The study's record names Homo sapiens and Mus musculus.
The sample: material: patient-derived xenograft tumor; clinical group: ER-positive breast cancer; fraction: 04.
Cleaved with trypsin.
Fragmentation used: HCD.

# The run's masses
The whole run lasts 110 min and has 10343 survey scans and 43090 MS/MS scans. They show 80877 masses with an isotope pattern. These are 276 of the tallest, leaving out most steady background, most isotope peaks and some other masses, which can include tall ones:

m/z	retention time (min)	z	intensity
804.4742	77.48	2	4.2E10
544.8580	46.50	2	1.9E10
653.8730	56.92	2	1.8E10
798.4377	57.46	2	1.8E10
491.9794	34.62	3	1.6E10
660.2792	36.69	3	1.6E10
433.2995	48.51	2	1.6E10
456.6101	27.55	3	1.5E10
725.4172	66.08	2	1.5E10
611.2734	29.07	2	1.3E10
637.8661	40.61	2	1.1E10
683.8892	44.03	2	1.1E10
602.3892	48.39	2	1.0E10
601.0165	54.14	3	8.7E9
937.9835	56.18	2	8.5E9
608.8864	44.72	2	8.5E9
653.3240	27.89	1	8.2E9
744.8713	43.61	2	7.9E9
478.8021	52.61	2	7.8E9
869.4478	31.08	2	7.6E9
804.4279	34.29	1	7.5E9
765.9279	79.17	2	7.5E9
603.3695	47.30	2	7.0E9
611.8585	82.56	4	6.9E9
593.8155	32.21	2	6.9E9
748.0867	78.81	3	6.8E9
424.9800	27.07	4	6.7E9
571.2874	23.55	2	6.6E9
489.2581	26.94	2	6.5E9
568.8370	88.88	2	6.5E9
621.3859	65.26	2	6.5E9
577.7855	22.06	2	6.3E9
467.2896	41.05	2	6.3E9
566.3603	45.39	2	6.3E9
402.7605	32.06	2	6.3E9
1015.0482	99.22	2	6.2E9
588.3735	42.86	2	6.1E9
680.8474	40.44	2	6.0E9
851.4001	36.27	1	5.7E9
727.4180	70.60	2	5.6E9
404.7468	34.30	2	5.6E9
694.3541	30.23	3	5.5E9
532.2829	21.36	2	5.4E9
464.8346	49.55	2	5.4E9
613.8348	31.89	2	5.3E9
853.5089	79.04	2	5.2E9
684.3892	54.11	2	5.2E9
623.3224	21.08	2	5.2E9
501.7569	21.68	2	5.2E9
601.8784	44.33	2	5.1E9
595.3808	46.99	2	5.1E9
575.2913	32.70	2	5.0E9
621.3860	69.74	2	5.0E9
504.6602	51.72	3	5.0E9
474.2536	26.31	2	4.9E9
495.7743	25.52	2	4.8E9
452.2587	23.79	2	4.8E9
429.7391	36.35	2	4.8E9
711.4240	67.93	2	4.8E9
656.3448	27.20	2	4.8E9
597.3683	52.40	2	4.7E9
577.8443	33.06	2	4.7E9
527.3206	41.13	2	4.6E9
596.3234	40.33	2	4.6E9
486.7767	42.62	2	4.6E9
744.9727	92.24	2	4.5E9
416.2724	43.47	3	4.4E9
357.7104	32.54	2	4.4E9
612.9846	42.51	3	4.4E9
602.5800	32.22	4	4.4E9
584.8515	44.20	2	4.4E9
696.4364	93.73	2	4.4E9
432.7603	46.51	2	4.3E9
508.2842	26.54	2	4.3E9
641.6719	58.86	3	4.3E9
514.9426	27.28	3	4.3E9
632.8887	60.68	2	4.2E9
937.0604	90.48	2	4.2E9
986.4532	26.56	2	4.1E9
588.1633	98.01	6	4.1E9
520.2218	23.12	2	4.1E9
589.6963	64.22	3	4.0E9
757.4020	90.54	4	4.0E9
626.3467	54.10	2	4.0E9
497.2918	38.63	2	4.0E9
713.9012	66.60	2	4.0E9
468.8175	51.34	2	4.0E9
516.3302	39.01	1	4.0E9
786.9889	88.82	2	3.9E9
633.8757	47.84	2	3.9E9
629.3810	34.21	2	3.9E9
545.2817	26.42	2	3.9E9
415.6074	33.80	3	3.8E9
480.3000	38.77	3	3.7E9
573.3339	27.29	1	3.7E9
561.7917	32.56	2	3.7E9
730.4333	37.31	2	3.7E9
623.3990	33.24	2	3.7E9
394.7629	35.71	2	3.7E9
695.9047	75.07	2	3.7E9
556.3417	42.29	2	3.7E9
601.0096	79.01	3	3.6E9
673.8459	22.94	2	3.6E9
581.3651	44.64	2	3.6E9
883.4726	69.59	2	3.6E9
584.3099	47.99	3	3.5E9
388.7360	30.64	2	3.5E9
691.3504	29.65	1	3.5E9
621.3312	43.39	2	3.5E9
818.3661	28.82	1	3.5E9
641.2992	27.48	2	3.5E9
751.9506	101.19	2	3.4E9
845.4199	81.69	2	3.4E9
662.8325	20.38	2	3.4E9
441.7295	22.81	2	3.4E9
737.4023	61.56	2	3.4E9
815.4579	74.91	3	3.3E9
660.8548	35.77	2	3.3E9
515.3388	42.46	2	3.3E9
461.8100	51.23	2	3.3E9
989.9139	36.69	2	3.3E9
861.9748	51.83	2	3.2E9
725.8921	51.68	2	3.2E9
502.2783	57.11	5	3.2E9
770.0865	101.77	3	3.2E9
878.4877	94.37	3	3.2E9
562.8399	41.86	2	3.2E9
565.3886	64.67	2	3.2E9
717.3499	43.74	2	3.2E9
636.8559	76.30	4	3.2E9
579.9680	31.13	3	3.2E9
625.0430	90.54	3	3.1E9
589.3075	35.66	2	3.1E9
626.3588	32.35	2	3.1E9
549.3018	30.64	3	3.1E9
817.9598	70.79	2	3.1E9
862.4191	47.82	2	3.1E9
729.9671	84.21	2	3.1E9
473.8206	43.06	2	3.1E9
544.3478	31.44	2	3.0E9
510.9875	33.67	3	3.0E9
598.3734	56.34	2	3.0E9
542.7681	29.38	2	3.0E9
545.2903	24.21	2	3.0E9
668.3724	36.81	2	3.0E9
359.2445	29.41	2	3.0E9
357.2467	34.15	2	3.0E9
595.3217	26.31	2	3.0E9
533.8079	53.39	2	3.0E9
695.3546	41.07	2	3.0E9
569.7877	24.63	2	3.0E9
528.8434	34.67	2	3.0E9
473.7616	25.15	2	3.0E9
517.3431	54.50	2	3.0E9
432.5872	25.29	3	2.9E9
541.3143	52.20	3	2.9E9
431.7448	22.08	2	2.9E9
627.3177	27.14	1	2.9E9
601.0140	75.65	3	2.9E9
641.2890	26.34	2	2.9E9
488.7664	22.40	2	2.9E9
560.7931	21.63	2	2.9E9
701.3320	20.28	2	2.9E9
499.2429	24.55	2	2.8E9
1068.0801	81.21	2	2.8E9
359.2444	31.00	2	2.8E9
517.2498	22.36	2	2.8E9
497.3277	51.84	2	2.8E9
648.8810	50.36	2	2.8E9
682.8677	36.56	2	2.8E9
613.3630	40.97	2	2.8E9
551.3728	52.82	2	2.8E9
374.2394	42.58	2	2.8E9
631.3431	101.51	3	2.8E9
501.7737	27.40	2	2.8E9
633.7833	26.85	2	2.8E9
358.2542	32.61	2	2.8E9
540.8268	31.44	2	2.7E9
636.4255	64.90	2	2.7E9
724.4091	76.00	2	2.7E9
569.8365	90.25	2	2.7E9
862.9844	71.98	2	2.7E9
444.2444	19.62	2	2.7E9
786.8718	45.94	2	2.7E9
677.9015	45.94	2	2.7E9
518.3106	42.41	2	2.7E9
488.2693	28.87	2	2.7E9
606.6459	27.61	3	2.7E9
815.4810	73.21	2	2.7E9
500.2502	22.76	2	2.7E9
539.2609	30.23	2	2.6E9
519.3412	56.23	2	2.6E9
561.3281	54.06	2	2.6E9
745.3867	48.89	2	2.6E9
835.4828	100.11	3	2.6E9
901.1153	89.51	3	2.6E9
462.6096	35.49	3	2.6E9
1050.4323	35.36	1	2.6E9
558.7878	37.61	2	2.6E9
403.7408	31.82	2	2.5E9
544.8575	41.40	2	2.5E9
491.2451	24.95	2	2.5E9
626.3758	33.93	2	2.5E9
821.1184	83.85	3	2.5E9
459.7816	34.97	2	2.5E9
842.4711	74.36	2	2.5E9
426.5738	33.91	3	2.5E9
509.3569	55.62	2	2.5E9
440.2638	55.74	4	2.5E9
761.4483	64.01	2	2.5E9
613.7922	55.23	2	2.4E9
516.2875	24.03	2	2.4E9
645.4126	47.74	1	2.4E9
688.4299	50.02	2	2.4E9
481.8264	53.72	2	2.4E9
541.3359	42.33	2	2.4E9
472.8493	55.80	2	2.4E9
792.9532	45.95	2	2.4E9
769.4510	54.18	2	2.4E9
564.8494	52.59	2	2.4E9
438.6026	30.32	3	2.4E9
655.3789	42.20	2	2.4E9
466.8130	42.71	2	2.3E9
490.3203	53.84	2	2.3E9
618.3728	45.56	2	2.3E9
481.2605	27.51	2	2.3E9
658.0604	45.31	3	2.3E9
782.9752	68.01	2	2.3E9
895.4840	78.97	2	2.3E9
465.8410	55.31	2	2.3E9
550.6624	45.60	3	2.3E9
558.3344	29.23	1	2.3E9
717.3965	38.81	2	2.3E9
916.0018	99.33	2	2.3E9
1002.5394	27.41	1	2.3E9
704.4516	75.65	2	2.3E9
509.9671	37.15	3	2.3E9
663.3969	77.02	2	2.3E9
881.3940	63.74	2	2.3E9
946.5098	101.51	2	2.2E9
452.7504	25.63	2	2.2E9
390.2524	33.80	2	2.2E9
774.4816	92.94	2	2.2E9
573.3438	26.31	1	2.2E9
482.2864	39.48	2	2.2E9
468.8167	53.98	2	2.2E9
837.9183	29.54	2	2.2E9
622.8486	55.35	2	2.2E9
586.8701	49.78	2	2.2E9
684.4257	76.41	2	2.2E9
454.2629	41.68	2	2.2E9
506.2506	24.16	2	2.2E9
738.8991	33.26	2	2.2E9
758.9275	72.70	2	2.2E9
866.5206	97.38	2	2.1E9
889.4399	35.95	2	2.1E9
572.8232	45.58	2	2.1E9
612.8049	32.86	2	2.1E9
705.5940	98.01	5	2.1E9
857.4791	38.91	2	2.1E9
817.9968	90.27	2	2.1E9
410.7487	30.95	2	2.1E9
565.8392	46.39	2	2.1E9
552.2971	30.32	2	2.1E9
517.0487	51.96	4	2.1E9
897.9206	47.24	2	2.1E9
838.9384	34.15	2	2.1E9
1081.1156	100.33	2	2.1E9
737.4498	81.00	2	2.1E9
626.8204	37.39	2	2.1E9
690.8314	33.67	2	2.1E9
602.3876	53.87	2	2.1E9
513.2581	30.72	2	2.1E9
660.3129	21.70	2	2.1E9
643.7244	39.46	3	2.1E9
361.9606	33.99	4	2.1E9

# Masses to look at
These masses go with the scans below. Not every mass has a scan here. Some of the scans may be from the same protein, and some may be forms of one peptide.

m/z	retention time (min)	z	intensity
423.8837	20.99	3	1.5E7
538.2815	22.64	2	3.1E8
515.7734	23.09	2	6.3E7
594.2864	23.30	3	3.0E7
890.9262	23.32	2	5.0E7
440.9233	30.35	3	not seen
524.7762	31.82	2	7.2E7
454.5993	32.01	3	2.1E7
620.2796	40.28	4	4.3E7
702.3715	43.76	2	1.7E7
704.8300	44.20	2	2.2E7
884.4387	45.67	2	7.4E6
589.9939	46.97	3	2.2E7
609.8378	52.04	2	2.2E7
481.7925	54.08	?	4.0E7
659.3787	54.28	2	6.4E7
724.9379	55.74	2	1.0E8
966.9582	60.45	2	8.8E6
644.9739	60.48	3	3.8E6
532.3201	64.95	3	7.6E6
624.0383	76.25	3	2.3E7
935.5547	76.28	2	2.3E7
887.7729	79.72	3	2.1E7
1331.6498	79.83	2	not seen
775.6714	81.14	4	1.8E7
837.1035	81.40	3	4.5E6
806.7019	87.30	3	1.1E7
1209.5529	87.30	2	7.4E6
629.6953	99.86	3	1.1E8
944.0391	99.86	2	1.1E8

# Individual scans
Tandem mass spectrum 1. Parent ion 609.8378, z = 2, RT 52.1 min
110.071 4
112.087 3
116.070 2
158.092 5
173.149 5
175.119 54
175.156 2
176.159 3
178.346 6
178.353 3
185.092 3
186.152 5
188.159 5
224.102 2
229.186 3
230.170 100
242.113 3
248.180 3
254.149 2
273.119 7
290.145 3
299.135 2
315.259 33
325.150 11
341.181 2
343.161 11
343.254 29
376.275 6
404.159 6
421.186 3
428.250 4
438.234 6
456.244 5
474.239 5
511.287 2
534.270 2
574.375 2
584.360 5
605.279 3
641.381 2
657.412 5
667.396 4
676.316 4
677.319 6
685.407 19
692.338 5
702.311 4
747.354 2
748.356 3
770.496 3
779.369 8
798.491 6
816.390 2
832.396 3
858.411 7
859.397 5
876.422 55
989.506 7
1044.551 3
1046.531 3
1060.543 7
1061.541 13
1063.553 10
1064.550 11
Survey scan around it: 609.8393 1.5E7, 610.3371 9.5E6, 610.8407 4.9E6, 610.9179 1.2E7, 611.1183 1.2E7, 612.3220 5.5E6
Ranked matches: {"[TMT6plex]-LPSGTIMDR": "99%"}
Peak labels:
230.170,whole tag
876.422,y8
175.119,y1
315.259,a1
343.254,b1
685.407,b5
343.161,int. PSGT
779.369,y7
273.119,y2-NH3
858.411,y8-H2O
798.491,b6
404.159,y3-NH3
158.092,y1-NH3
859.397,y8-NH3
584.360,b4
456.244,int. PSGTI
657.412,a5
692.338,y6
667.396,b5-H2O
242.113,int. PSG
185.092,int. PS
770.496,a6
1044.551,b8
290.145,y2
112.087,imm R-NH3
421.186,y3
224.102,int. PSG-H2O
534.270,y4

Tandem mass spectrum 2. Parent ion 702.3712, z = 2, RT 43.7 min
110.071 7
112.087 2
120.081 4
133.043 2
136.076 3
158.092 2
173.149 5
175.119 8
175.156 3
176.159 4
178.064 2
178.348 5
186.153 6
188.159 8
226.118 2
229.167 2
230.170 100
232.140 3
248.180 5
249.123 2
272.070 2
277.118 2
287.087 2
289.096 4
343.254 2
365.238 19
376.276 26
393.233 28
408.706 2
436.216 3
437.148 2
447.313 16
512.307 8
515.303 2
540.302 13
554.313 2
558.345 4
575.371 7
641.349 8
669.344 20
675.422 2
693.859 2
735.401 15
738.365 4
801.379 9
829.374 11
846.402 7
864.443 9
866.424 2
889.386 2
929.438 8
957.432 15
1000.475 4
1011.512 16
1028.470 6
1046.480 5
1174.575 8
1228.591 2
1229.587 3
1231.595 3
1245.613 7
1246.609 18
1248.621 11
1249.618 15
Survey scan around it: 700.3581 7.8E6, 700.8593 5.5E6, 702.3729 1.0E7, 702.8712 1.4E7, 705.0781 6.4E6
Ranked matches: {"[TMT6plex]-YFEC[Carbamidomethyl]QAK[TMT6plex]": "99%"}
Peak labels:
230.170,whole tag
393.233,b1
376.276,y1
669.344,b3
365.238,a1
447.313,y2
1011.512,y6
957.432,b5
735.401,y4
540.302,b2
829.374,b4
801.379,a4
864.443,y5
929.438,a5
641.349,a3
512.307,a2
575.371,y3
1028.470,b6
289.096,int. C[Carbamidomethyl]Q
120.081,imm F
558.345,y3-NH3
1000.475,a6
136.076,imm Y
437.148,int. FEC[Carbamidomethyl]
277.118,int. FE
693.859,p-NH3++
133.043,imm C(cam)
249.123,int. FE-CO

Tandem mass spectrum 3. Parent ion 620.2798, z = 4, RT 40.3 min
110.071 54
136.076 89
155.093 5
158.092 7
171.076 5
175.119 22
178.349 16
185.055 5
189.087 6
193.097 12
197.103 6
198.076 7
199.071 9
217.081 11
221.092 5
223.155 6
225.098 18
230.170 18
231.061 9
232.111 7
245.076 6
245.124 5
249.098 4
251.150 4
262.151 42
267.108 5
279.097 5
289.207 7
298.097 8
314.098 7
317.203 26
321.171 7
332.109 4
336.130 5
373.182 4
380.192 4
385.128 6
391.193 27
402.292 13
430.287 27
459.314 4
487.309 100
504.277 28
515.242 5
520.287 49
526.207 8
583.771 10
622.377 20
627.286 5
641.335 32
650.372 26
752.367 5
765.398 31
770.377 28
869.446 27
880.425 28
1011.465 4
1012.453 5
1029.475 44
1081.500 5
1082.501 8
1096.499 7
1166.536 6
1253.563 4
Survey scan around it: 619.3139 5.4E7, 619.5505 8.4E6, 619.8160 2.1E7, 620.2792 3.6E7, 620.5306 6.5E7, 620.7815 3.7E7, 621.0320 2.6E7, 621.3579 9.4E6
Ranked matches: {"[TMT6plex]-SIGYDDTDESHC[Carbamidomethyl]VEHIESR": "99%"}
Peak labels:
487.309,b3
136.076,imm Y
110.071,imm H
1029.475,y8
262.151,y2
641.335,y5
765.398,b5
770.377,y6
880.425,b6
504.277,y4
430.287,b2
391.193,y3
869.446,y7
650.372,b4
317.203,b1
175.119,y1
622.377,a4
225.098,int. SH
230.170,whole tag
402.292,a2
193.097,int. GY-CO
217.081,int. DT
583.771,y9++
231.061,int. DD
199.071,int. DT-H2O
526.207,int. HC[Carbamidomethyl]VE
298.097,int. HC[Carbamidomethyl]
1096.499,b8
314.098,int. DDT-H2O
289.207,a1
321.171,y5++
158.092,y1-NH3
197.103,int. SH-CO
385.128,int. SHC[Carbamidomethyl]
223.155,int. HI-CO
245.076,int. DE
189.087,int. DT-CO
1166.536,y9
752.367,y6-H2O
515.242,y8++
279.097,int. YD
245.124,y2-NH3
1012.453,y8-NH3
221.092,int. GY
627.286,y10++
267.108,int. EH
251.150,int. HI
380.192,int. EHI
373.182,y3-H2O
459.314,a3
332.109,int. DDT
249.098,int. EH-H2O
1253.563,y10
1011.465,y8-H2O

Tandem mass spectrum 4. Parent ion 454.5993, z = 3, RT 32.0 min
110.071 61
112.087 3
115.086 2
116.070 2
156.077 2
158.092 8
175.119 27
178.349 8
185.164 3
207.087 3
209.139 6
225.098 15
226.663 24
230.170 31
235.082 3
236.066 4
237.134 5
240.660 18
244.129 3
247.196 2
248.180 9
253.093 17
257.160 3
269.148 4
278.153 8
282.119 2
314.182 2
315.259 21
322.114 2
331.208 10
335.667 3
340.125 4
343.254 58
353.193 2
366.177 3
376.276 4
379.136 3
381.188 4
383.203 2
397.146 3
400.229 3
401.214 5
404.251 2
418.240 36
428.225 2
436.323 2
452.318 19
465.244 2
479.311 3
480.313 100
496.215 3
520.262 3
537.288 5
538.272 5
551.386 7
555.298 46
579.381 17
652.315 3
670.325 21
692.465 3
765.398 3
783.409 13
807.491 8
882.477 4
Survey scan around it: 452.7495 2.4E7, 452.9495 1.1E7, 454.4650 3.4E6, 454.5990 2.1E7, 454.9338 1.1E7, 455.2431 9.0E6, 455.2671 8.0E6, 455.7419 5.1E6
Ranked matches: {"[TMT6plex]-IHVIDHSGVR": "99%"}
Peak labels:
480.313,b2
110.071,imm H
343.254,b1
555.298,y5
418.240,y4
230.170,whole tag
175.119,y1
670.325,y6
315.259,a1
452.318,a2
240.660,b2++
579.381,b3
253.093,int. DH
225.098,int. HS
783.409,y7
331.208,y3
807.491,b5
278.153,y5++
158.092,y1-NH3
551.386,a3
209.139,int. HV-CO
401.214,y4-NH3
538.272,y5-NH3
237.134,int. HV
537.288,y5-H2O
381.188,int. HSGV
269.148,y5-H2O++
340.125,int. DHS
882.477,y8
652.315,y6-H2O
257.160,y2-NH3
692.465,b4
366.177,int. IDH
335.667,y6++
765.398,y7-H2O
400.229,y4-H2O
112.087,imm R-NH3
244.129,int. SGV
207.087,int. HS-H2O
397.146,int. DHSG
322.114,int. DHS-H2O
314.182,y3-NH3
383.203,y7-H2O++
404.251,b5++
282.119,int. HSG
465.244,int. HVID

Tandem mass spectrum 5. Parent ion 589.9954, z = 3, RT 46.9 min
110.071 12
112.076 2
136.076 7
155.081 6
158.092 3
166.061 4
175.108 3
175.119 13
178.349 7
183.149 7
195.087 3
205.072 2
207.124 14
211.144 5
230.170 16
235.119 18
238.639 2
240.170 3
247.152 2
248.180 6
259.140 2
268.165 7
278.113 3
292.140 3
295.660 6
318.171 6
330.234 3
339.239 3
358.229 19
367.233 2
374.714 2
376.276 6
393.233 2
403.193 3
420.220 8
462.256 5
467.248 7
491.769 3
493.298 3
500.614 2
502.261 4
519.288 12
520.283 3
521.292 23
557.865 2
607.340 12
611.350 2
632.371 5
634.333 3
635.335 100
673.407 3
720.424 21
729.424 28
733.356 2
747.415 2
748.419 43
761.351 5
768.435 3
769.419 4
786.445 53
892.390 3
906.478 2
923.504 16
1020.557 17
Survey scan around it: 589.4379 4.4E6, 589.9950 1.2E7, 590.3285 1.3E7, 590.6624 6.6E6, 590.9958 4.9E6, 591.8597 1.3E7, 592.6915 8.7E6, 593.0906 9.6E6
Ranked matches: {"[TMT6plex]-QYNIPHGPIVGSTR": "99%"}
Peak labels:
635.335,b3
786.445,y8
748.419,b4
729.424,y7
521.292,b2
720.424,a4
358.229,b1
235.119,int. PH
1020.557,y10
923.504,y9
230.170,whole tag
207.124,int. PH-CO
175.119,y1
110.071,imm H
519.288,y5
607.340,a3
420.220,y4
136.076,imm Y
183.149,int. IP-CO
268.165,int. GPI
155.081,int. GP
632.371,y6
211.144,int. IP
462.256,y9++
769.419,y8-NH3
502.261,y5-NH3
158.092,y1-NH3
195.087,int. HG
330.234,a1
520.283,b7++
292.140,int. PHG
493.298,a2
278.113,int. YN
403.193,y4-NH3
768.435,y8-H2O
491.769,b6++
259.140,y2-NH3
906.478,y9-NH3
367.233,int. GPIV

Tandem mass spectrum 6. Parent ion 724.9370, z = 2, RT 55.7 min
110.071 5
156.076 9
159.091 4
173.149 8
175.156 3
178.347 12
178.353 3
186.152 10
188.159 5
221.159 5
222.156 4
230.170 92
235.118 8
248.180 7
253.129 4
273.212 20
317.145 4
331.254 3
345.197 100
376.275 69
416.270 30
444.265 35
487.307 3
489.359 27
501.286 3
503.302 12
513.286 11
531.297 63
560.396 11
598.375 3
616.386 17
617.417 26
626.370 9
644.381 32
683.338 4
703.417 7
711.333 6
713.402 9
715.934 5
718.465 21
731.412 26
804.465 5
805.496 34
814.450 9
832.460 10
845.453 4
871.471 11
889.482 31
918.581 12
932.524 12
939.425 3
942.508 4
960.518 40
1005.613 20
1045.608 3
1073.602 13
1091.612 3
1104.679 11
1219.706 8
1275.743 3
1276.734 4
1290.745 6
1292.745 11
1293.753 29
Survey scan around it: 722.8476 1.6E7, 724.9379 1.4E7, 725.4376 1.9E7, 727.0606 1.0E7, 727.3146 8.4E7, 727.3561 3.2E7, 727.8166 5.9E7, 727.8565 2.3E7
Ranked matches: {"[TMT6plex]-DVSLSTGAIK[TMT6plex]": "99%"}
Peak labels:
345.197,b1
230.170,whole tag
376.275,y1
531.297,b3
960.518,b8
444.265,b2
805.496,y6
644.381,b4
889.482,b7
416.270,a2
489.359,y2
731.412,b5
617.417,y4
718.465,y5
1005.613,y8
616.386,a4
1073.602,b9
918.581,y7
932.524,a8
871.471,b7-H2O
560.396,y3
513.286,b3-H2O
1104.679,y9
832.460,b6
626.370,b4-H2O
713.402,b5-H2O
814.450,b6-H2O
703.417,a5
715.934,p-H2O++
804.465,a6
317.145,int. STGA
942.508,b8-H2O
1045.608,a9

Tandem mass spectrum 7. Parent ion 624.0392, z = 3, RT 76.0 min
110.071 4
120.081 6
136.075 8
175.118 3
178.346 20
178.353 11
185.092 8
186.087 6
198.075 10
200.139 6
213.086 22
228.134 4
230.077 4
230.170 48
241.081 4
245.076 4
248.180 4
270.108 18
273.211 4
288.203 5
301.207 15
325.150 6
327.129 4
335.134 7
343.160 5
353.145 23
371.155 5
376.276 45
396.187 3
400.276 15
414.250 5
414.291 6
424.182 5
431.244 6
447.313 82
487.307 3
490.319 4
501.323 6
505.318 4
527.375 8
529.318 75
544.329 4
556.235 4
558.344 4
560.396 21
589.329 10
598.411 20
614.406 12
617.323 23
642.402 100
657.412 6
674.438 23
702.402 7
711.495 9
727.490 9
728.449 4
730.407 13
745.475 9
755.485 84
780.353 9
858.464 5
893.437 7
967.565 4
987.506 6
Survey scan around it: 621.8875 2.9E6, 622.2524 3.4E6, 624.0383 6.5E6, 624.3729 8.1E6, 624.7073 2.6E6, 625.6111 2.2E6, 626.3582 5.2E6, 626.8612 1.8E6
Ranked matches: {"[TMT6plex]-AVELLPDGTANLAK[TMT6plex]": "99%"}
Peak labels:
642.402,b4
755.485,b5
447.313,y2
529.318,b3
230.170,whole tag
376.276,y1
674.438,y4
213.086,int. PD
560.396,y3
270.108,int. PDG
400.276,b2
301.207,b1
614.406,a4
745.475,y5
727.490,a5
185.092,int. PD-CO
200.139,int. NL-CO
501.323,a3
657.412,y4-NH3
186.087,int. AN
371.155,int. PDGT
228.134,int. NL
556.235,int. PDGTAN
967.565,b7
273.211,a1
728.449,y5-NH3

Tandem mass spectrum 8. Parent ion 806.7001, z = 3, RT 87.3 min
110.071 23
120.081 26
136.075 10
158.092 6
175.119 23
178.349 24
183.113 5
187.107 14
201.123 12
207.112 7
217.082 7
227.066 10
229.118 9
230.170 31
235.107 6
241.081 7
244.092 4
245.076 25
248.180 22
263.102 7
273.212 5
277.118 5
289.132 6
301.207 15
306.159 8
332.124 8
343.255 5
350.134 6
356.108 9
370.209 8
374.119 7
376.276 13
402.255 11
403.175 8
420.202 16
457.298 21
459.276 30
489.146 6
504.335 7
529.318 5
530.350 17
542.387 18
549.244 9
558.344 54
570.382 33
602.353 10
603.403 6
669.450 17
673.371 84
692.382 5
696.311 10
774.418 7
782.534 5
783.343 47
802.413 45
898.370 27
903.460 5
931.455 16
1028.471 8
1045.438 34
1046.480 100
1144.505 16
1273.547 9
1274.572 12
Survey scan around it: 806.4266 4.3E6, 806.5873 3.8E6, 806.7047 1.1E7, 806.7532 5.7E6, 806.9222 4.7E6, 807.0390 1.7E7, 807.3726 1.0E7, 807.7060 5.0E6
Ranked matches: {"[TMT6plex]-ATGVDEEDVEVFDSFENMR": "99%"}
Peak labels:
1046.480,b8
673.371,b5
558.344,b4
783.343,y6
802.413,b6
1045.438,y8
230.170,whole tag
459.276,b3
898.370,y7
120.081,imm F
245.076,int. DE
175.119,y1
530.350,a4
931.455,b7
1144.505,y9
420.202,y3
301.207,b1
201.123,int. VE-CO
402.255,b2
227.066,int. DE-H2O
696.311,y5
549.244,y4
356.108,int. DEE-H2O
1273.547,y10
229.118,int. VE
1028.471,b8-H2O
403.175,y3-NH3
332.124,int. FDS-H2O
306.159,y2
207.112,int. SF-CO
217.082,int. DE-CO
374.119,int. DEE
263.102,int. FD
774.418,a6
235.107,int. SF
158.092,y1-NH3
289.132,y2-NH3
489.146,int. DEED
350.134,int. FDS
273.212,a1
277.118,int. FE
903.460,a7
244.092,int. EN

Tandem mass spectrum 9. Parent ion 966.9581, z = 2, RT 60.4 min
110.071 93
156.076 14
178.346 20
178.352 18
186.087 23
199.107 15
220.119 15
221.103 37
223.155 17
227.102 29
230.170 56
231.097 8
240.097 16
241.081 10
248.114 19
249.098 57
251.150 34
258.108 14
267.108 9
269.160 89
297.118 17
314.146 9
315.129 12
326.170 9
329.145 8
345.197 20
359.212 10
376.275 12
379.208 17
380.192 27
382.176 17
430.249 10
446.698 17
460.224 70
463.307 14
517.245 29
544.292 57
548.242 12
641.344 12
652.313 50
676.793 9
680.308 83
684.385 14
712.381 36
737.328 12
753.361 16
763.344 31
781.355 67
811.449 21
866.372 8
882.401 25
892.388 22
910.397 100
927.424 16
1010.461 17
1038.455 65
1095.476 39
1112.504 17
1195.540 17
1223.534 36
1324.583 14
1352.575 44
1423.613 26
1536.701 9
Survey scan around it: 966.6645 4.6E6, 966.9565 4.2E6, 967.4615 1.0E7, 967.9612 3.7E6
Ranked matches: {"[TMT6plex]-DDGYTEQGQEALQHL": "99%"}
Peak labels:
910.397,b6
110.071,imm H
269.160,y2
680.308,b4
460.224,b2
781.355,b5
1038.455,b7
230.170,whole tag
652.313,a4
1352.575,b10
1095.476,b8
1223.534,b9
251.150,y2-H2O
763.344,b5-H2O
517.245,b3
380.192,y3-NH3
1423.613,b11
882.401,a6
186.087,int. QG
892.388,b6-H2O
345.197,b1
379.208,y3-H2O
297.118,int. EQG-H2O
1195.540,a9
1010.461,a7
240.097,int. EQ-H2O
753.361,a5
1324.583,a10
258.108,int. EQ
315.129,int. EQG
1536.701,b12
314.146,int. QGQ
231.097,int. TE
329.145,int. QEA

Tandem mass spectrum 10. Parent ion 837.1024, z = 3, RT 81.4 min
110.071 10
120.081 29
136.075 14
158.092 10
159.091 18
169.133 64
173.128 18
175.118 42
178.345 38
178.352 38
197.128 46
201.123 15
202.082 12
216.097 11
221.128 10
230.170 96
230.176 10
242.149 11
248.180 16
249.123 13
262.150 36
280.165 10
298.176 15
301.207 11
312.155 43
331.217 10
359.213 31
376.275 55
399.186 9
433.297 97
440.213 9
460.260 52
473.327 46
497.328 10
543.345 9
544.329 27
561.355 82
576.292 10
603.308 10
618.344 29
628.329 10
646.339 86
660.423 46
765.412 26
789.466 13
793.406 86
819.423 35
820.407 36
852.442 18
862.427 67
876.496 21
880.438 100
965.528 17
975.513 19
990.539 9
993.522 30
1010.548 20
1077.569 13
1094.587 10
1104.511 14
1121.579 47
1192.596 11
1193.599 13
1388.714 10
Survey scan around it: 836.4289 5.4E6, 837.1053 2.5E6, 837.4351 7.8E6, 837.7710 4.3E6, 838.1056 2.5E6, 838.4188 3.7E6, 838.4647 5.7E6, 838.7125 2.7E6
Ranked matches: {"[TMT6plex]-ETWFSLQPVDSNSEVQGK[TMT6plex]": "99%"}
Peak labels:
880.438,b5
433.297,y2
230.170,whole tag
793.406,b4
646.339,b3
561.355,y3
862.427,b5-H2O
169.133,int. PV-CO
376.275,y1
460.260,b2
1121.579,b7
197.128,int. PV
660.423,y4
312.155,int. PVD
359.213,b1
993.522,b6
618.344,a3
120.081,imm F
544.329,y3-NH3
765.412,a4
876.496,y6
975.513,b6-H2O
159.091,imm W
173.128,int. SL-CO
852.442,a5
965.528,a6
201.123,int. SL
789.466,y5
1193.599,y9 iso1
1077.569,y8
202.082,int. SN
1192.596,y9
242.149,int. LQ
1388.714,y11
331.217,a1
628.329,b3-H2O
399.186,int. PVDS
990.539,y7
543.345,y3-H2O
440.213,int. QPVD

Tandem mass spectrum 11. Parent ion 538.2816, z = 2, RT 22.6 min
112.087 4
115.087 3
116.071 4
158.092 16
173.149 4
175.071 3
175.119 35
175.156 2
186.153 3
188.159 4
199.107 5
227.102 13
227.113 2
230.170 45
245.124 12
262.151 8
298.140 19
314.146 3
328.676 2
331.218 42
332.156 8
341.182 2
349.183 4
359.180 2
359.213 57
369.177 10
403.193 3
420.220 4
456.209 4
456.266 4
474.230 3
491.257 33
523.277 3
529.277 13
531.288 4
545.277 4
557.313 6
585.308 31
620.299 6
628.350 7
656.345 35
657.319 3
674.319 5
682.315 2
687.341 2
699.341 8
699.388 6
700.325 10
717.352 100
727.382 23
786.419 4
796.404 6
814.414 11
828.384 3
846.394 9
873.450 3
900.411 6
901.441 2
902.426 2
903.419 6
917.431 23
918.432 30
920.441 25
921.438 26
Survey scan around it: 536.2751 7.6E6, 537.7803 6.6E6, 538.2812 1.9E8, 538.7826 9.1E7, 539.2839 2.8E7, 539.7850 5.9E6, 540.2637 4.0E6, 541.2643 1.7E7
Ranked matches: {"[TMT6plex]-EPEAASSR": "99%"}
Peak labels:
717.352,y7
359.213,b1
230.170,whole tag
331.218,a1
656.345,b4
175.119,y1
491.257,y5
585.308,b3
727.382,b5
298.140,int. PEA
158.092,y1-NH3
529.277,p-H2O++
227.102,int. PE
245.124,y2-NH3
814.414,b6
369.177,int. PEAA
700.325,y7-NH3
699.341,y7-H2O
262.151,y2
332.156,y3-NH3
628.350,a4
557.313,a3
796.404,b6-H2O
699.388,a5
620.299,y6
199.107,int. PE-CO
420.220,y4
786.419,a6
112.087,imm R-NH3
349.183,y3
456.209,int. PEAAS
456.266,b2
873.450,a7
474.230,y5-NH3
175.071,int. SS
403.193,y4-NH3
901.441,b7
359.180,y7++

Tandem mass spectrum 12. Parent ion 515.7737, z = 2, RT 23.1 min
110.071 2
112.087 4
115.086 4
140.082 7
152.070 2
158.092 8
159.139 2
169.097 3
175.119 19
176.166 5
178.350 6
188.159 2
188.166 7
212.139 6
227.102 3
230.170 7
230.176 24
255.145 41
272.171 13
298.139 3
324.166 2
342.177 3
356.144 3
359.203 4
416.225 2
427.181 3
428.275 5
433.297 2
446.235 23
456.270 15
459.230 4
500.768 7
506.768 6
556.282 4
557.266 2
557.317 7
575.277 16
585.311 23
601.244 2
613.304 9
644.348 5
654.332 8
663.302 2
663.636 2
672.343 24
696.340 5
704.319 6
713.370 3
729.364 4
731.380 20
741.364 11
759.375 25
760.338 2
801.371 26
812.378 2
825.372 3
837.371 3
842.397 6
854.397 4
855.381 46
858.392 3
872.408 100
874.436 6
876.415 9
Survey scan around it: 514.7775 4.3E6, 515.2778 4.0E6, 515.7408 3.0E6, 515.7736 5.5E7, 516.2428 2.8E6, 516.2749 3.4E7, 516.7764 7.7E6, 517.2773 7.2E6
Ranked matches: {"[TMT6plex]-PEESSPR": "90%"}
Peak labels:
255.145,y2-NH3
759.375,b5
672.343,b4
446.235,y4
585.311,b3
731.380,a5
175.119,y1
575.277,y5
456.270,b2
272.171,y2
741.364,b5-H2O
158.092,y1-NH3
654.332,b4-H2O
557.317,a3
230.170,whole tag
506.768,p-H2O++
704.319,y6
644.348,a4
359.203,y3
112.087,imm R-NH3
342.177,y3-NH3
557.266,y5-H2O

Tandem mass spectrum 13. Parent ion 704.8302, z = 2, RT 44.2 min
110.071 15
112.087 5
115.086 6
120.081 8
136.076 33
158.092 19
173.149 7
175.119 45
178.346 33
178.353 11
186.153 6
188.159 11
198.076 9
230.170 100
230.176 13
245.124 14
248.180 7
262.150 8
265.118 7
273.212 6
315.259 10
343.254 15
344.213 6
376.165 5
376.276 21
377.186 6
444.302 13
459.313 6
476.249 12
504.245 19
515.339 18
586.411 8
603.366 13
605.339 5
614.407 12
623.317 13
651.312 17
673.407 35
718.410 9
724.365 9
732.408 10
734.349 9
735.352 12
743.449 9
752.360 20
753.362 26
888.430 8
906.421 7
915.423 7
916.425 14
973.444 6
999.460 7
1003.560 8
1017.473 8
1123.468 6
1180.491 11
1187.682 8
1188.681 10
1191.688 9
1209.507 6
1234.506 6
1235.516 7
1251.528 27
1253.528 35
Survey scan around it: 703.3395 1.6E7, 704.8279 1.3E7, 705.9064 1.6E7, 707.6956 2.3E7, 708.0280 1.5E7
Ranked matches: {"[TMT6plex]-GGC[Carbamidomethyl]FTYTMSR": "99%"}
Peak labels:
230.170,whole tag
175.119,y1
136.076,imm Y
752.360,b5
504.245,b3
158.092,y1-NH3
651.312,b4
245.124,y2-NH3
623.317,a4
476.249,a3
734.349,b5-H2O
724.365,a5
120.081,imm F
262.150,y2
915.423,b6
344.213,b2
376.165,y3-NH3
112.087,imm R-NH3

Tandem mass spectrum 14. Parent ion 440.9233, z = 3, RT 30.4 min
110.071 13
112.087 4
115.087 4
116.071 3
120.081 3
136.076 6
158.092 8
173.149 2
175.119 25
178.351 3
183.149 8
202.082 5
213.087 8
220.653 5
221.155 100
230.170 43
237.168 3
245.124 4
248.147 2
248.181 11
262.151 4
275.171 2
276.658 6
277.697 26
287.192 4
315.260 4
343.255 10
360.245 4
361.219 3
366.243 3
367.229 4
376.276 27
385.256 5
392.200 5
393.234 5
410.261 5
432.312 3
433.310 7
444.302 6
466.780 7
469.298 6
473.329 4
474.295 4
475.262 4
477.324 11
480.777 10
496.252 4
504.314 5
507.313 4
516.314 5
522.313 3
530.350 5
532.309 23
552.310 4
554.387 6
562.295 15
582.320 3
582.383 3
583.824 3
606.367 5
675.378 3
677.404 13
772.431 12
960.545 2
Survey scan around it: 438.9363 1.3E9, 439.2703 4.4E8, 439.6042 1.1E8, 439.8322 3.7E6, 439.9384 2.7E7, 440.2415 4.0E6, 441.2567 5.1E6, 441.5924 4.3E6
Ranked matches: {"[TMT6plex]-YRPISNVSR": "99%"}
Peak labels:
230.170,whole tag
175.119,y1
532.309,b2-NH3
562.295,y5
772.431,y7
480.777,b6++
158.092,y1-NH3
136.076,imm Y
393.234,b1
112.087,imm R-NH3
245.124,y2-NH3
262.151,y2
475.262,y4
675.378,y6
361.219,y3
275.171,b2++
960.545,b6

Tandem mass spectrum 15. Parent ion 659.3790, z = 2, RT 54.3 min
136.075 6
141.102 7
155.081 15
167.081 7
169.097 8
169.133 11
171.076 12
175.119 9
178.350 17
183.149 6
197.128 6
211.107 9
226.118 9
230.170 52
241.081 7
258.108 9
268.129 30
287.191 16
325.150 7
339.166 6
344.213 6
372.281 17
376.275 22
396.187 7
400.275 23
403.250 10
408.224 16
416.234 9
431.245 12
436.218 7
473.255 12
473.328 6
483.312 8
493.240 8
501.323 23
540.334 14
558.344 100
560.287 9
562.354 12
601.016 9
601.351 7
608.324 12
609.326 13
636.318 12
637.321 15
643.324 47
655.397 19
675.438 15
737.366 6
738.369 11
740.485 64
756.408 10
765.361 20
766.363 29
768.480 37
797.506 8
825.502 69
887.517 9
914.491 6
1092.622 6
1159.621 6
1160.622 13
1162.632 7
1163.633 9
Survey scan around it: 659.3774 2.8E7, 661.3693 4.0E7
Ranked matches: {"[TMT6plex]-GGSPDLWK[TMT6plex]": "99%"}
Peak labels:
230.170,whole tag
643.324,b5
376.275,y1
287.191,b1
675.438,y3
431.245,b3
562.354,y2
403.250,a3
756.408,b6
887.517,y5
344.213,b2

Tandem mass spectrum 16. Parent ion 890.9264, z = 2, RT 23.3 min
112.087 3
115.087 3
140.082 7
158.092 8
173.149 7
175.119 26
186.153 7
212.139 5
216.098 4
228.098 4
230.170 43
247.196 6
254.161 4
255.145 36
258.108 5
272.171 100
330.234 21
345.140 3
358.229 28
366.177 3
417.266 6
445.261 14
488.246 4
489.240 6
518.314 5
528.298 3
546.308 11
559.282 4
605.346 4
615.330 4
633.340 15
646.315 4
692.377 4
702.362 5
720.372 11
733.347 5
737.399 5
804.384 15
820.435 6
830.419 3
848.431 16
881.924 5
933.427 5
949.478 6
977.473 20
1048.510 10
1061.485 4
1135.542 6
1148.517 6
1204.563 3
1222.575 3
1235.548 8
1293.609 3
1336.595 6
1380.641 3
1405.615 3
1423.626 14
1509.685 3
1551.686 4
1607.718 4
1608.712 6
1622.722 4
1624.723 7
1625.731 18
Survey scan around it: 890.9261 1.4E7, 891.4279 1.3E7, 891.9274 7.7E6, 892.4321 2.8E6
Ranked matches: {"[TMT6plex]-QSTSSQEASSASEPR": "99%"}
Peak labels:
272.171,y2
230.170,whole tag
255.145,y2-NH3
358.229,b1
175.119,y1
330.234,a1
977.473,b7
848.431,b6
633.340,b4
804.384,y8
1423.626,y14
445.261,b2
546.308,b3
720.372,b5
1048.510,b8
1235.548,y12
158.092,y1-NH3
1148.517,y11
1336.595,y13
417.266,a2
949.478,a7
820.435,a6
1135.542,b9
733.347,y7
702.362,b5-H2O
258.108,int. QE
881.924,p-H2O++
518.314,a3
933.427,y9
692.377,a5
646.315,y6
559.282,y5
254.161,y2-H2O
605.346,a4
615.330,b4-H2O
216.098,int. SQ
488.246,y4
1061.485,y10
1204.563,b10-H2O
1222.575,b10
830.419,b6-H2O
345.140,int. SQE
1509.685,b13
1293.609,b11
528.298,b3-H2O
1405.615,y14-H2O
112.087,imm R-NH3
1380.641,b12

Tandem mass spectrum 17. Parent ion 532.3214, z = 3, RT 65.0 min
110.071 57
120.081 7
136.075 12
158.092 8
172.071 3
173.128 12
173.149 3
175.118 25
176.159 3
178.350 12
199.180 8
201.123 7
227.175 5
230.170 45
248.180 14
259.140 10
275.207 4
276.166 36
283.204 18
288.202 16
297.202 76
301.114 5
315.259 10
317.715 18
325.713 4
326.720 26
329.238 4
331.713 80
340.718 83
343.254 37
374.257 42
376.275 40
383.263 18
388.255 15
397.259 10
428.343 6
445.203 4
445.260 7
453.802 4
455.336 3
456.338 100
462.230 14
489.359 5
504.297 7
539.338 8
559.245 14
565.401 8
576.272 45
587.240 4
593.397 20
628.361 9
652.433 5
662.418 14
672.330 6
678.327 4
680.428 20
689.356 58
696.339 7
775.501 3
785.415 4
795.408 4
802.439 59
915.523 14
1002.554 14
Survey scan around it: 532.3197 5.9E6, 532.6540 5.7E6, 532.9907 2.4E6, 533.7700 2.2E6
Ranked matches: {"[TMT6plex]-ILHSILLNGETR": "99%"}
Peak labels:
456.338,b2
340.718,b4++
331.713,b4-H2O++
297.202,b3++
802.439,y7
689.356,y6
110.071,imm H
576.272,y5
230.170,whole tag
343.254,b1
276.166,y2
175.118,y1
593.397,b3
680.428,b4
388.255,b5-H2O++
915.523,y8
662.418,b4-H2O
1002.554,y9
462.230,y4
559.245,y5-NH3
173.128,int. SI-CO
315.259,a1
397.259,b5++
259.140,y2-NH3
565.401,a3
199.180,int. IL-CO
158.092,y1-NH3
201.123,int. SI
672.330,y6-NH3
428.343,a2
227.175,int. IL
301.114,int. NGE
652.433,a4
785.415,y7-NH3
453.802,b6++
445.203,y4-NH3
172.071,int. NG
775.501,b5-H2O

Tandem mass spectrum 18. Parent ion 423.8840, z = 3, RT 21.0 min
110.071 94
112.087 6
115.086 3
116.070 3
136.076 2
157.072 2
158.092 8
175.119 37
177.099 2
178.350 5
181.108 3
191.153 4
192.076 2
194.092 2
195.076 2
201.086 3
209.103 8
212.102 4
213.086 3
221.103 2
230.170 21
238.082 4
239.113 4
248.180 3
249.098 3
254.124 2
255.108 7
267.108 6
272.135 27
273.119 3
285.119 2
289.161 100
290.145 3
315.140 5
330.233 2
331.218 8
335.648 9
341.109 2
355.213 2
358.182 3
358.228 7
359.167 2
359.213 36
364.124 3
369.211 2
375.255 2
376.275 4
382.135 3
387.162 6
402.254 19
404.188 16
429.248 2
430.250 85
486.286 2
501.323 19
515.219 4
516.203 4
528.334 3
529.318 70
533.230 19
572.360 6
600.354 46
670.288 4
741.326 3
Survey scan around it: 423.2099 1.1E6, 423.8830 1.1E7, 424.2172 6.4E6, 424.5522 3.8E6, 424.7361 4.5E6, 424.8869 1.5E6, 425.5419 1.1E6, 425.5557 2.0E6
Ranked matches: {"[TMT6plex]-EAVAHENN[Deamidated]R": "60%", "[TMT6plex]-EAVAHEN[Deamidated]NR": "40%"}
Localization is not certain.
Peak labels for the first candidate:
110.071,imm H
430.250,b2
529.318,b3
600.354,b4
175.119,y1
359.213,b1
272.135,y2-H2O
230.170,whole tag
501.323,a3
533.230,y4
402.254,a2
404.188,y3
335.648,y5++
158.092,y1-NH3
209.103,int. AH
331.218,a1
267.108,int. HE
112.087,imm R-NH3
572.360,a4
387.162,y3-NH3
670.288,y5
239.113,int. HE-CO
516.203,y4-NH3
515.219,y4-H2O
290.145,y2
181.108,int. AH-CO
249.098,int. HE-H2O
741.326,y6
273.119,y2-NH3
369.211,b5++

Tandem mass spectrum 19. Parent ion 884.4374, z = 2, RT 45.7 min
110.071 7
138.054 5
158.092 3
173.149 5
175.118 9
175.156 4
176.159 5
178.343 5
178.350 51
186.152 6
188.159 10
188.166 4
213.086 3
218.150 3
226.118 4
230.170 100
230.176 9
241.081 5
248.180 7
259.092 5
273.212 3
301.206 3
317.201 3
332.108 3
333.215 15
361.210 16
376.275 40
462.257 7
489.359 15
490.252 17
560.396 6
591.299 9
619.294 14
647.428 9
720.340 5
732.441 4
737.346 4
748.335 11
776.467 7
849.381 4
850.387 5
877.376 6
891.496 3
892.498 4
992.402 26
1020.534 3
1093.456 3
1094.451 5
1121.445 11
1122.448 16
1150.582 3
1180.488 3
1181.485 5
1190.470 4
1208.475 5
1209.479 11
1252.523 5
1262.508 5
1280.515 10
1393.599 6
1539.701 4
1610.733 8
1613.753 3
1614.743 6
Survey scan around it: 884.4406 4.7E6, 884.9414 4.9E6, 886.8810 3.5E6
Ranked matches: {"[TMT6plex]-MEEEEDESALK[TMT6plex]": "99%"}
Peak labels:
230.170,whole tag
376.275,y1
992.402,b6
490.252,b2
361.210,b1
489.359,y2
333.215,a1
619.294,b3
748.335,b4
1121.445,b7
591.299,a3
647.428,y4
776.467,y5
462.257,a2
877.376,b5
560.396,y3
1208.475,b8
720.340,a4
1190.470,b8-H2O
849.381,a5
1093.456,a7
332.108,int. DES
1180.488,a8
1020.534,y7
891.496,y6

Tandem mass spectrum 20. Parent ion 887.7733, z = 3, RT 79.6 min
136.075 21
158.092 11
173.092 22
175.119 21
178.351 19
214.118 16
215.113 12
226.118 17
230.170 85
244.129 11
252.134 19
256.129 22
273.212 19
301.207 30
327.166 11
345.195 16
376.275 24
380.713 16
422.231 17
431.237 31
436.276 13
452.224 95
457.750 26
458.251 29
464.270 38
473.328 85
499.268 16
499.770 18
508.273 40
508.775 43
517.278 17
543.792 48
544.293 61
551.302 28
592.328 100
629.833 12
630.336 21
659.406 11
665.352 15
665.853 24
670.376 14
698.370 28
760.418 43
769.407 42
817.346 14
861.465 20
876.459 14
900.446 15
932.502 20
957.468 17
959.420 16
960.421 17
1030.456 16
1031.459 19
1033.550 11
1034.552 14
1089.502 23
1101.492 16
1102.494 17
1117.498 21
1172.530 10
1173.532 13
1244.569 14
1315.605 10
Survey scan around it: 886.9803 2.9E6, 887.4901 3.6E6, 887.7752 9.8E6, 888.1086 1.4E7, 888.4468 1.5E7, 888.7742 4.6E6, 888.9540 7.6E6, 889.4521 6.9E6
Ranked matches: {"[TMT6plex]-YAQPATATAATAAAAAAAAYSDGYGR": "99%"}
Peak labels:
592.328,b3
452.224,y4
230.170,whole tag
760.418,b5
464.270,b2
175.119,y1
136.075,imm Y
861.465,b6
932.502,b7
1031.459,y10 iso1
1102.494,y11 iso1
960.421,y9 iso1
226.118,int. ATA-H2O
1030.456,y10
959.420,y9
214.118,int. AAA
1101.492,y11
1034.552,b8 iso1
817.346,y7
1173.532,y12 iso1
436.276,a2
215.113,y2-NH3
244.129,int. ATA
1033.550,b8
158.092,y1-NH3
1172.530,y12
Likely interfering peptide: [TMT6plex]-AYSFAMGC[Carbamidomethyl]WPK[TMT6plex] [z=2] - y1 376.275, y2 473.328, b3 551.302, y3 659.406, b4 698.370, b5 769.407, y5 876.459, b6 900.446, b7 957.468, b8 1117.498

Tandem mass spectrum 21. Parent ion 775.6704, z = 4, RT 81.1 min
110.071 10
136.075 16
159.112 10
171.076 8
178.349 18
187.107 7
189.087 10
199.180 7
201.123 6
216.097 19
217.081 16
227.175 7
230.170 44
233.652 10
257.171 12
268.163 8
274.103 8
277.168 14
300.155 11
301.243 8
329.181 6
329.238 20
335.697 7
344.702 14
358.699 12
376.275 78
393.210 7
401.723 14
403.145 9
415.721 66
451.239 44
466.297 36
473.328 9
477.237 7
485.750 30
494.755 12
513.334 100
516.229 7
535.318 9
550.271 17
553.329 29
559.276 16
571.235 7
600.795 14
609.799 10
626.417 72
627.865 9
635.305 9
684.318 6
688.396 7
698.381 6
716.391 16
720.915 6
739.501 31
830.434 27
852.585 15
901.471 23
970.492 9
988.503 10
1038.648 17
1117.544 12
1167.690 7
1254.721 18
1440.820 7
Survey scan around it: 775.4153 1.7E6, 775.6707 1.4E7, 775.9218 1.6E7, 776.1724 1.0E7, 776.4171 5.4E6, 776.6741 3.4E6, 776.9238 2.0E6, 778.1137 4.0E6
Ranked matches: {"[TMT6plex]-VHSYNASETSQLLSVSEGELILHK[TMT6plex]": "99%"}
Peak labels:
513.334,y2
376.275,y1
626.417,y3
415.721,b5++
451.239,b6++
230.170,whole tag
466.297,b2
739.501,y4
485.750,b7-H2O++
553.329,b3
830.434,b5
901.471,b6
329.238,b1
216.097,int. SQ
1254.721,y9
550.271,b8-H2O++
1038.648,y7
136.075,imm Y
217.081,int. SE
716.391,b4
559.276,b8++
852.585,y5
277.168,b3++
600.795,b9-H2O++
494.755,b7++
257.171,y2++
1117.544,b8
358.699,b4++
300.155,int. GEL
233.652,b2++
609.799,b9++
189.087,int. TS
159.112,int. SV-CO
110.071,imm H
988.503,b7
970.492,b7-H2O
535.318,b3-H2O
403.145,int. SEGE
627.865,y9++
268.163,b3-H2O++
274.103,int. SEG
301.243,a1
171.076,int. TS-H2O
1440.820,y11
1167.690,y8
187.107,int. SV
199.180,int. LL-CO
227.175,int. LL
688.396,a4
201.123,int. LS
329.181,int. SQL
720.915,y11++
698.381,b4-H2O

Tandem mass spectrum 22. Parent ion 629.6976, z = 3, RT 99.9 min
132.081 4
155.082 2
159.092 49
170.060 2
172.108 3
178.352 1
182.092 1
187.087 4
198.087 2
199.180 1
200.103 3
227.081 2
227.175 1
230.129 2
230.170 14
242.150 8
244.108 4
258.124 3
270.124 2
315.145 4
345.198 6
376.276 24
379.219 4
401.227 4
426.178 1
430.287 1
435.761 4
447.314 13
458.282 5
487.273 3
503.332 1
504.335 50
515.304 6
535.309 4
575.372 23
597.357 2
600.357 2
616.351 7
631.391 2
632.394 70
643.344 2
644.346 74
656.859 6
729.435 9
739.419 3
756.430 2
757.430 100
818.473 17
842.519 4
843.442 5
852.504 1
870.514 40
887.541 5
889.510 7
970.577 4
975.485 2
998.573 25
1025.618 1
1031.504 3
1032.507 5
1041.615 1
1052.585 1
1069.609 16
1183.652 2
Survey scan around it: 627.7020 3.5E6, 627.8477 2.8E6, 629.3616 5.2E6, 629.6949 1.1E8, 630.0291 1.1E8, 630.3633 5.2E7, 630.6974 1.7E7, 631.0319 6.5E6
Ranked matches: {"[TMT6plex]-DLGELLQAWGAGAK[TMT6plex]": "99%"}
Peak labels:
757.430,b5
644.346,b4
632.394,y5
504.335,y3
159.092,imm W
870.514,b6
998.573,b7
376.276,y1
575.372,y4
818.473,y6
1069.609,b8
230.170,whole tag
447.314,y2
729.435,a5
242.150,int. LQ
889.510,y7
616.351,a4
515.304,b3
345.198,b1
458.282,b2
244.108,int. WG
315.145,int. AWG
401.227,y6-NH3++
842.519,a6
970.577,a7
200.103,int. QA
258.124,int. AW
172.108,int. QA-CO
739.419,b5-H2O
230.129,int. AW-CO
852.504,b6-H2O
430.287,a2
1041.615,a8
1052.585,b8-NH3
199.180,int. LL-CO
227.175,int. LL

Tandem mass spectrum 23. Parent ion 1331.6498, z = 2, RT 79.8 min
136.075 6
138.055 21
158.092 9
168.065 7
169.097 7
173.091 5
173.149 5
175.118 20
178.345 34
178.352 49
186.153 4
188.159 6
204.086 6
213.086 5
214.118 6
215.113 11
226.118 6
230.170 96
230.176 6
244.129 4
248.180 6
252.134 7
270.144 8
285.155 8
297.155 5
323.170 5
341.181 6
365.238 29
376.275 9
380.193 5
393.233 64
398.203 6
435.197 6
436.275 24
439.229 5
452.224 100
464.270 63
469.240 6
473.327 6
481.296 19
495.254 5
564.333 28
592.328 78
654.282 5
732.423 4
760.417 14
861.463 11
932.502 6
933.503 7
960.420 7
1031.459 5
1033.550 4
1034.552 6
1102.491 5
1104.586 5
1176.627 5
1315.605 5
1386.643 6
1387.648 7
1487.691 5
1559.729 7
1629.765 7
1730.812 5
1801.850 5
Ranked matches: {"[TMT6plex]-YAQPATATAATAAAAAAAAYSDGYGR as its M+1 isotope": "90%"}
Peak labels:
452.224,y4
230.170,whole tag
592.328,b3
393.233,b1
464.270,b2
365.238,a1
564.333,a3
436.275,a2
175.118,y1
760.417,b5
215.113,y2-NH3
861.463,b6
158.092,y1-NH3
270.144,int. PAT
285.155,int. AAAA
169.097,int. PA
252.134,int. PAT-H2O
933.503,b7 iso1
398.203,int. QPAT
1034.552,b8 iso1
932.502,b7
341.181,int. PATA
136.075,imm Y
214.118,int. AAA
226.118,int. QP
435.197,y4-NH3
1104.586,b9
173.091,int. AT
654.282,y6
297.155,int. AQP
1033.550,b8
732.423,a5
244.129,int. ATA

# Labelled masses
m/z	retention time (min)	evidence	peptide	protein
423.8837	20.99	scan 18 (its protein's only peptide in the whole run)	[TMT6plex]-EAVAHENN[Deamidated]R (site uncertain)	NAPG (rests on one peptide)
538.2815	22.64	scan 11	[TMT6plex]-EPEAASSR	USP39
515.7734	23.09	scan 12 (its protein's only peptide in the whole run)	[TMT6plex]-PEESSPR	MGLL (rests on one peptide)
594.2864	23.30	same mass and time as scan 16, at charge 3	[TMT6plex]-QSTSSQEASSASEPR	COBL
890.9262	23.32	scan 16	[TMT6plex]-QSTSSQEASSASEPR	COBL
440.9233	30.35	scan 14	[TMT6plex]-YRPISNVSR	Emd
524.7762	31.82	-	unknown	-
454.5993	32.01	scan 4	[TMT6plex]-IHVIDHSGVR	Tbcb
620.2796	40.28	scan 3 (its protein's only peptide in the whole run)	[TMT6plex]-SIGYDDTDESHC[Carbamidomethyl]VEHIESR	Plin2 (rests on one peptide)
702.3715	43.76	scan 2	[TMT6plex]-YFEC[Carbamidomethyl]QAK[TMT6plex]	Tbcb
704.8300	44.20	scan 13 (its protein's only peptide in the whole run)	[TMT6plex]-GGC[Carbamidomethyl]FTYTMSR	TAP2 (rests on one peptide)
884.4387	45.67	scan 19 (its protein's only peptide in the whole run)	[TMT6plex]-MEEEEDESALK[TMT6plex]	Mcm6 (rests on one peptide)
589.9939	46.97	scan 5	[TMT6plex]-QYNIPHGPIVGSTR	Emd
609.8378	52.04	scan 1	[TMT6plex]-LPSGTIMDR	UBE4B
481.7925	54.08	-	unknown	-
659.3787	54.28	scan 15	[TMT6plex]-GGSPDLWK[TMT6plex]	CHAMP1
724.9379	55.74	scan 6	[TMT6plex]-DVSLSTGAIK[TMT6plex]	COBL
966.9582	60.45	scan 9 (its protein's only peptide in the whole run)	[TMT6plex]-DDGYTEQGQEALQHL	RILPL1 (rests on one peptide)
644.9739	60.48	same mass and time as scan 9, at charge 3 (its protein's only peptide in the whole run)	[TMT6plex]-DDGYTEQGQEALQHL	RILPL1 (rests on one peptide)
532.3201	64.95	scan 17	[TMT6plex]-ILHSILLNGETR	UBE4B
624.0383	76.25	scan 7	[TMT6plex]-AVELLPDGTANLAK[TMT6plex]	CCDC22
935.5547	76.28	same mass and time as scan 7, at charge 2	[TMT6plex]-AVELLPDGTANLAK[TMT6plex]	CCDC22
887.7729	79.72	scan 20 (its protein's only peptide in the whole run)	[TMT6plex]-YAQPATATAATAAAAAAAAYSDGYGR	RBFOX2 (rests on one peptide)
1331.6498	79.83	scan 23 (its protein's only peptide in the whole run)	[TMT6plex]-YAQPATATAATAAAAAAAAYSDGYGR as its M+1 isotope	RBFOX2 (rests on one peptide)
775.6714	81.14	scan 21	[TMT6plex]-VHSYNASETSQLLSVSEGELILHK[TMT6plex]	FASTKD5
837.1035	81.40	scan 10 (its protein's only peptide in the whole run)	[TMT6plex]-ETWFSLQPVDSNSEVQGK[TMT6plex]	RASA2 (rests on one peptide)
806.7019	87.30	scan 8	[TMT6plex]-ATGVDEEDVEVFDSFENMR	FASTKD5
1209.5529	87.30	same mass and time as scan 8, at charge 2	[TMT6plex]-ATGVDEEDVEVFDSFENMR	FASTKD5
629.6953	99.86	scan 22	[TMT6plex]-DLGELLQAWGAGAK[TMT6plex]	CCDC22
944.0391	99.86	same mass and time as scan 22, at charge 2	[TMT6plex]-DLGELLQAWGAGAK[TMT6plex]	CCDC22

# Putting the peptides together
- Scans 1 and 17: 2 peptides of Ubiquitin conjugation factor E4 B (UBE4B, O95155, Homo sapiens). These scans cover residues 643-654 and 1247-1255 of its 1302 residues.
- Scans 2 and 4: 2 peptides of Tubulin-folding cofactor B (Tbcb, Q9D1E6, Mus musculus). These scans cover residues 85-94 and 213-219 of its 244 residues.
- Scans 5 and 14: 2 peptides of Emerin (Emd, O08579, Mus musculus). These scans cover residues 18-31 and 167-175 of its 259 residues.
- Scans 6 and 16: 2 peptides of Protein cordon-bleu (COBL, O75128, Homo sapiens). These scans cover residues 723-732 and 999-1013 of its 1261 residues.
- Scans 7 and 22: 2 peptides of Coiled-coil domain-containing protein 22 (CCDC22, O60826, Homo sapiens). These scans cover residues 271-284 and 389-402 of its 627 residues.
- Scans 8 and 21: 2 peptides of FAST kinase domain-containing protein 5, mitochondrial (FASTKD5, Q7L8L6, Homo sapiens). These scans cover residues 98-116 and 127-150 of its 764 residues.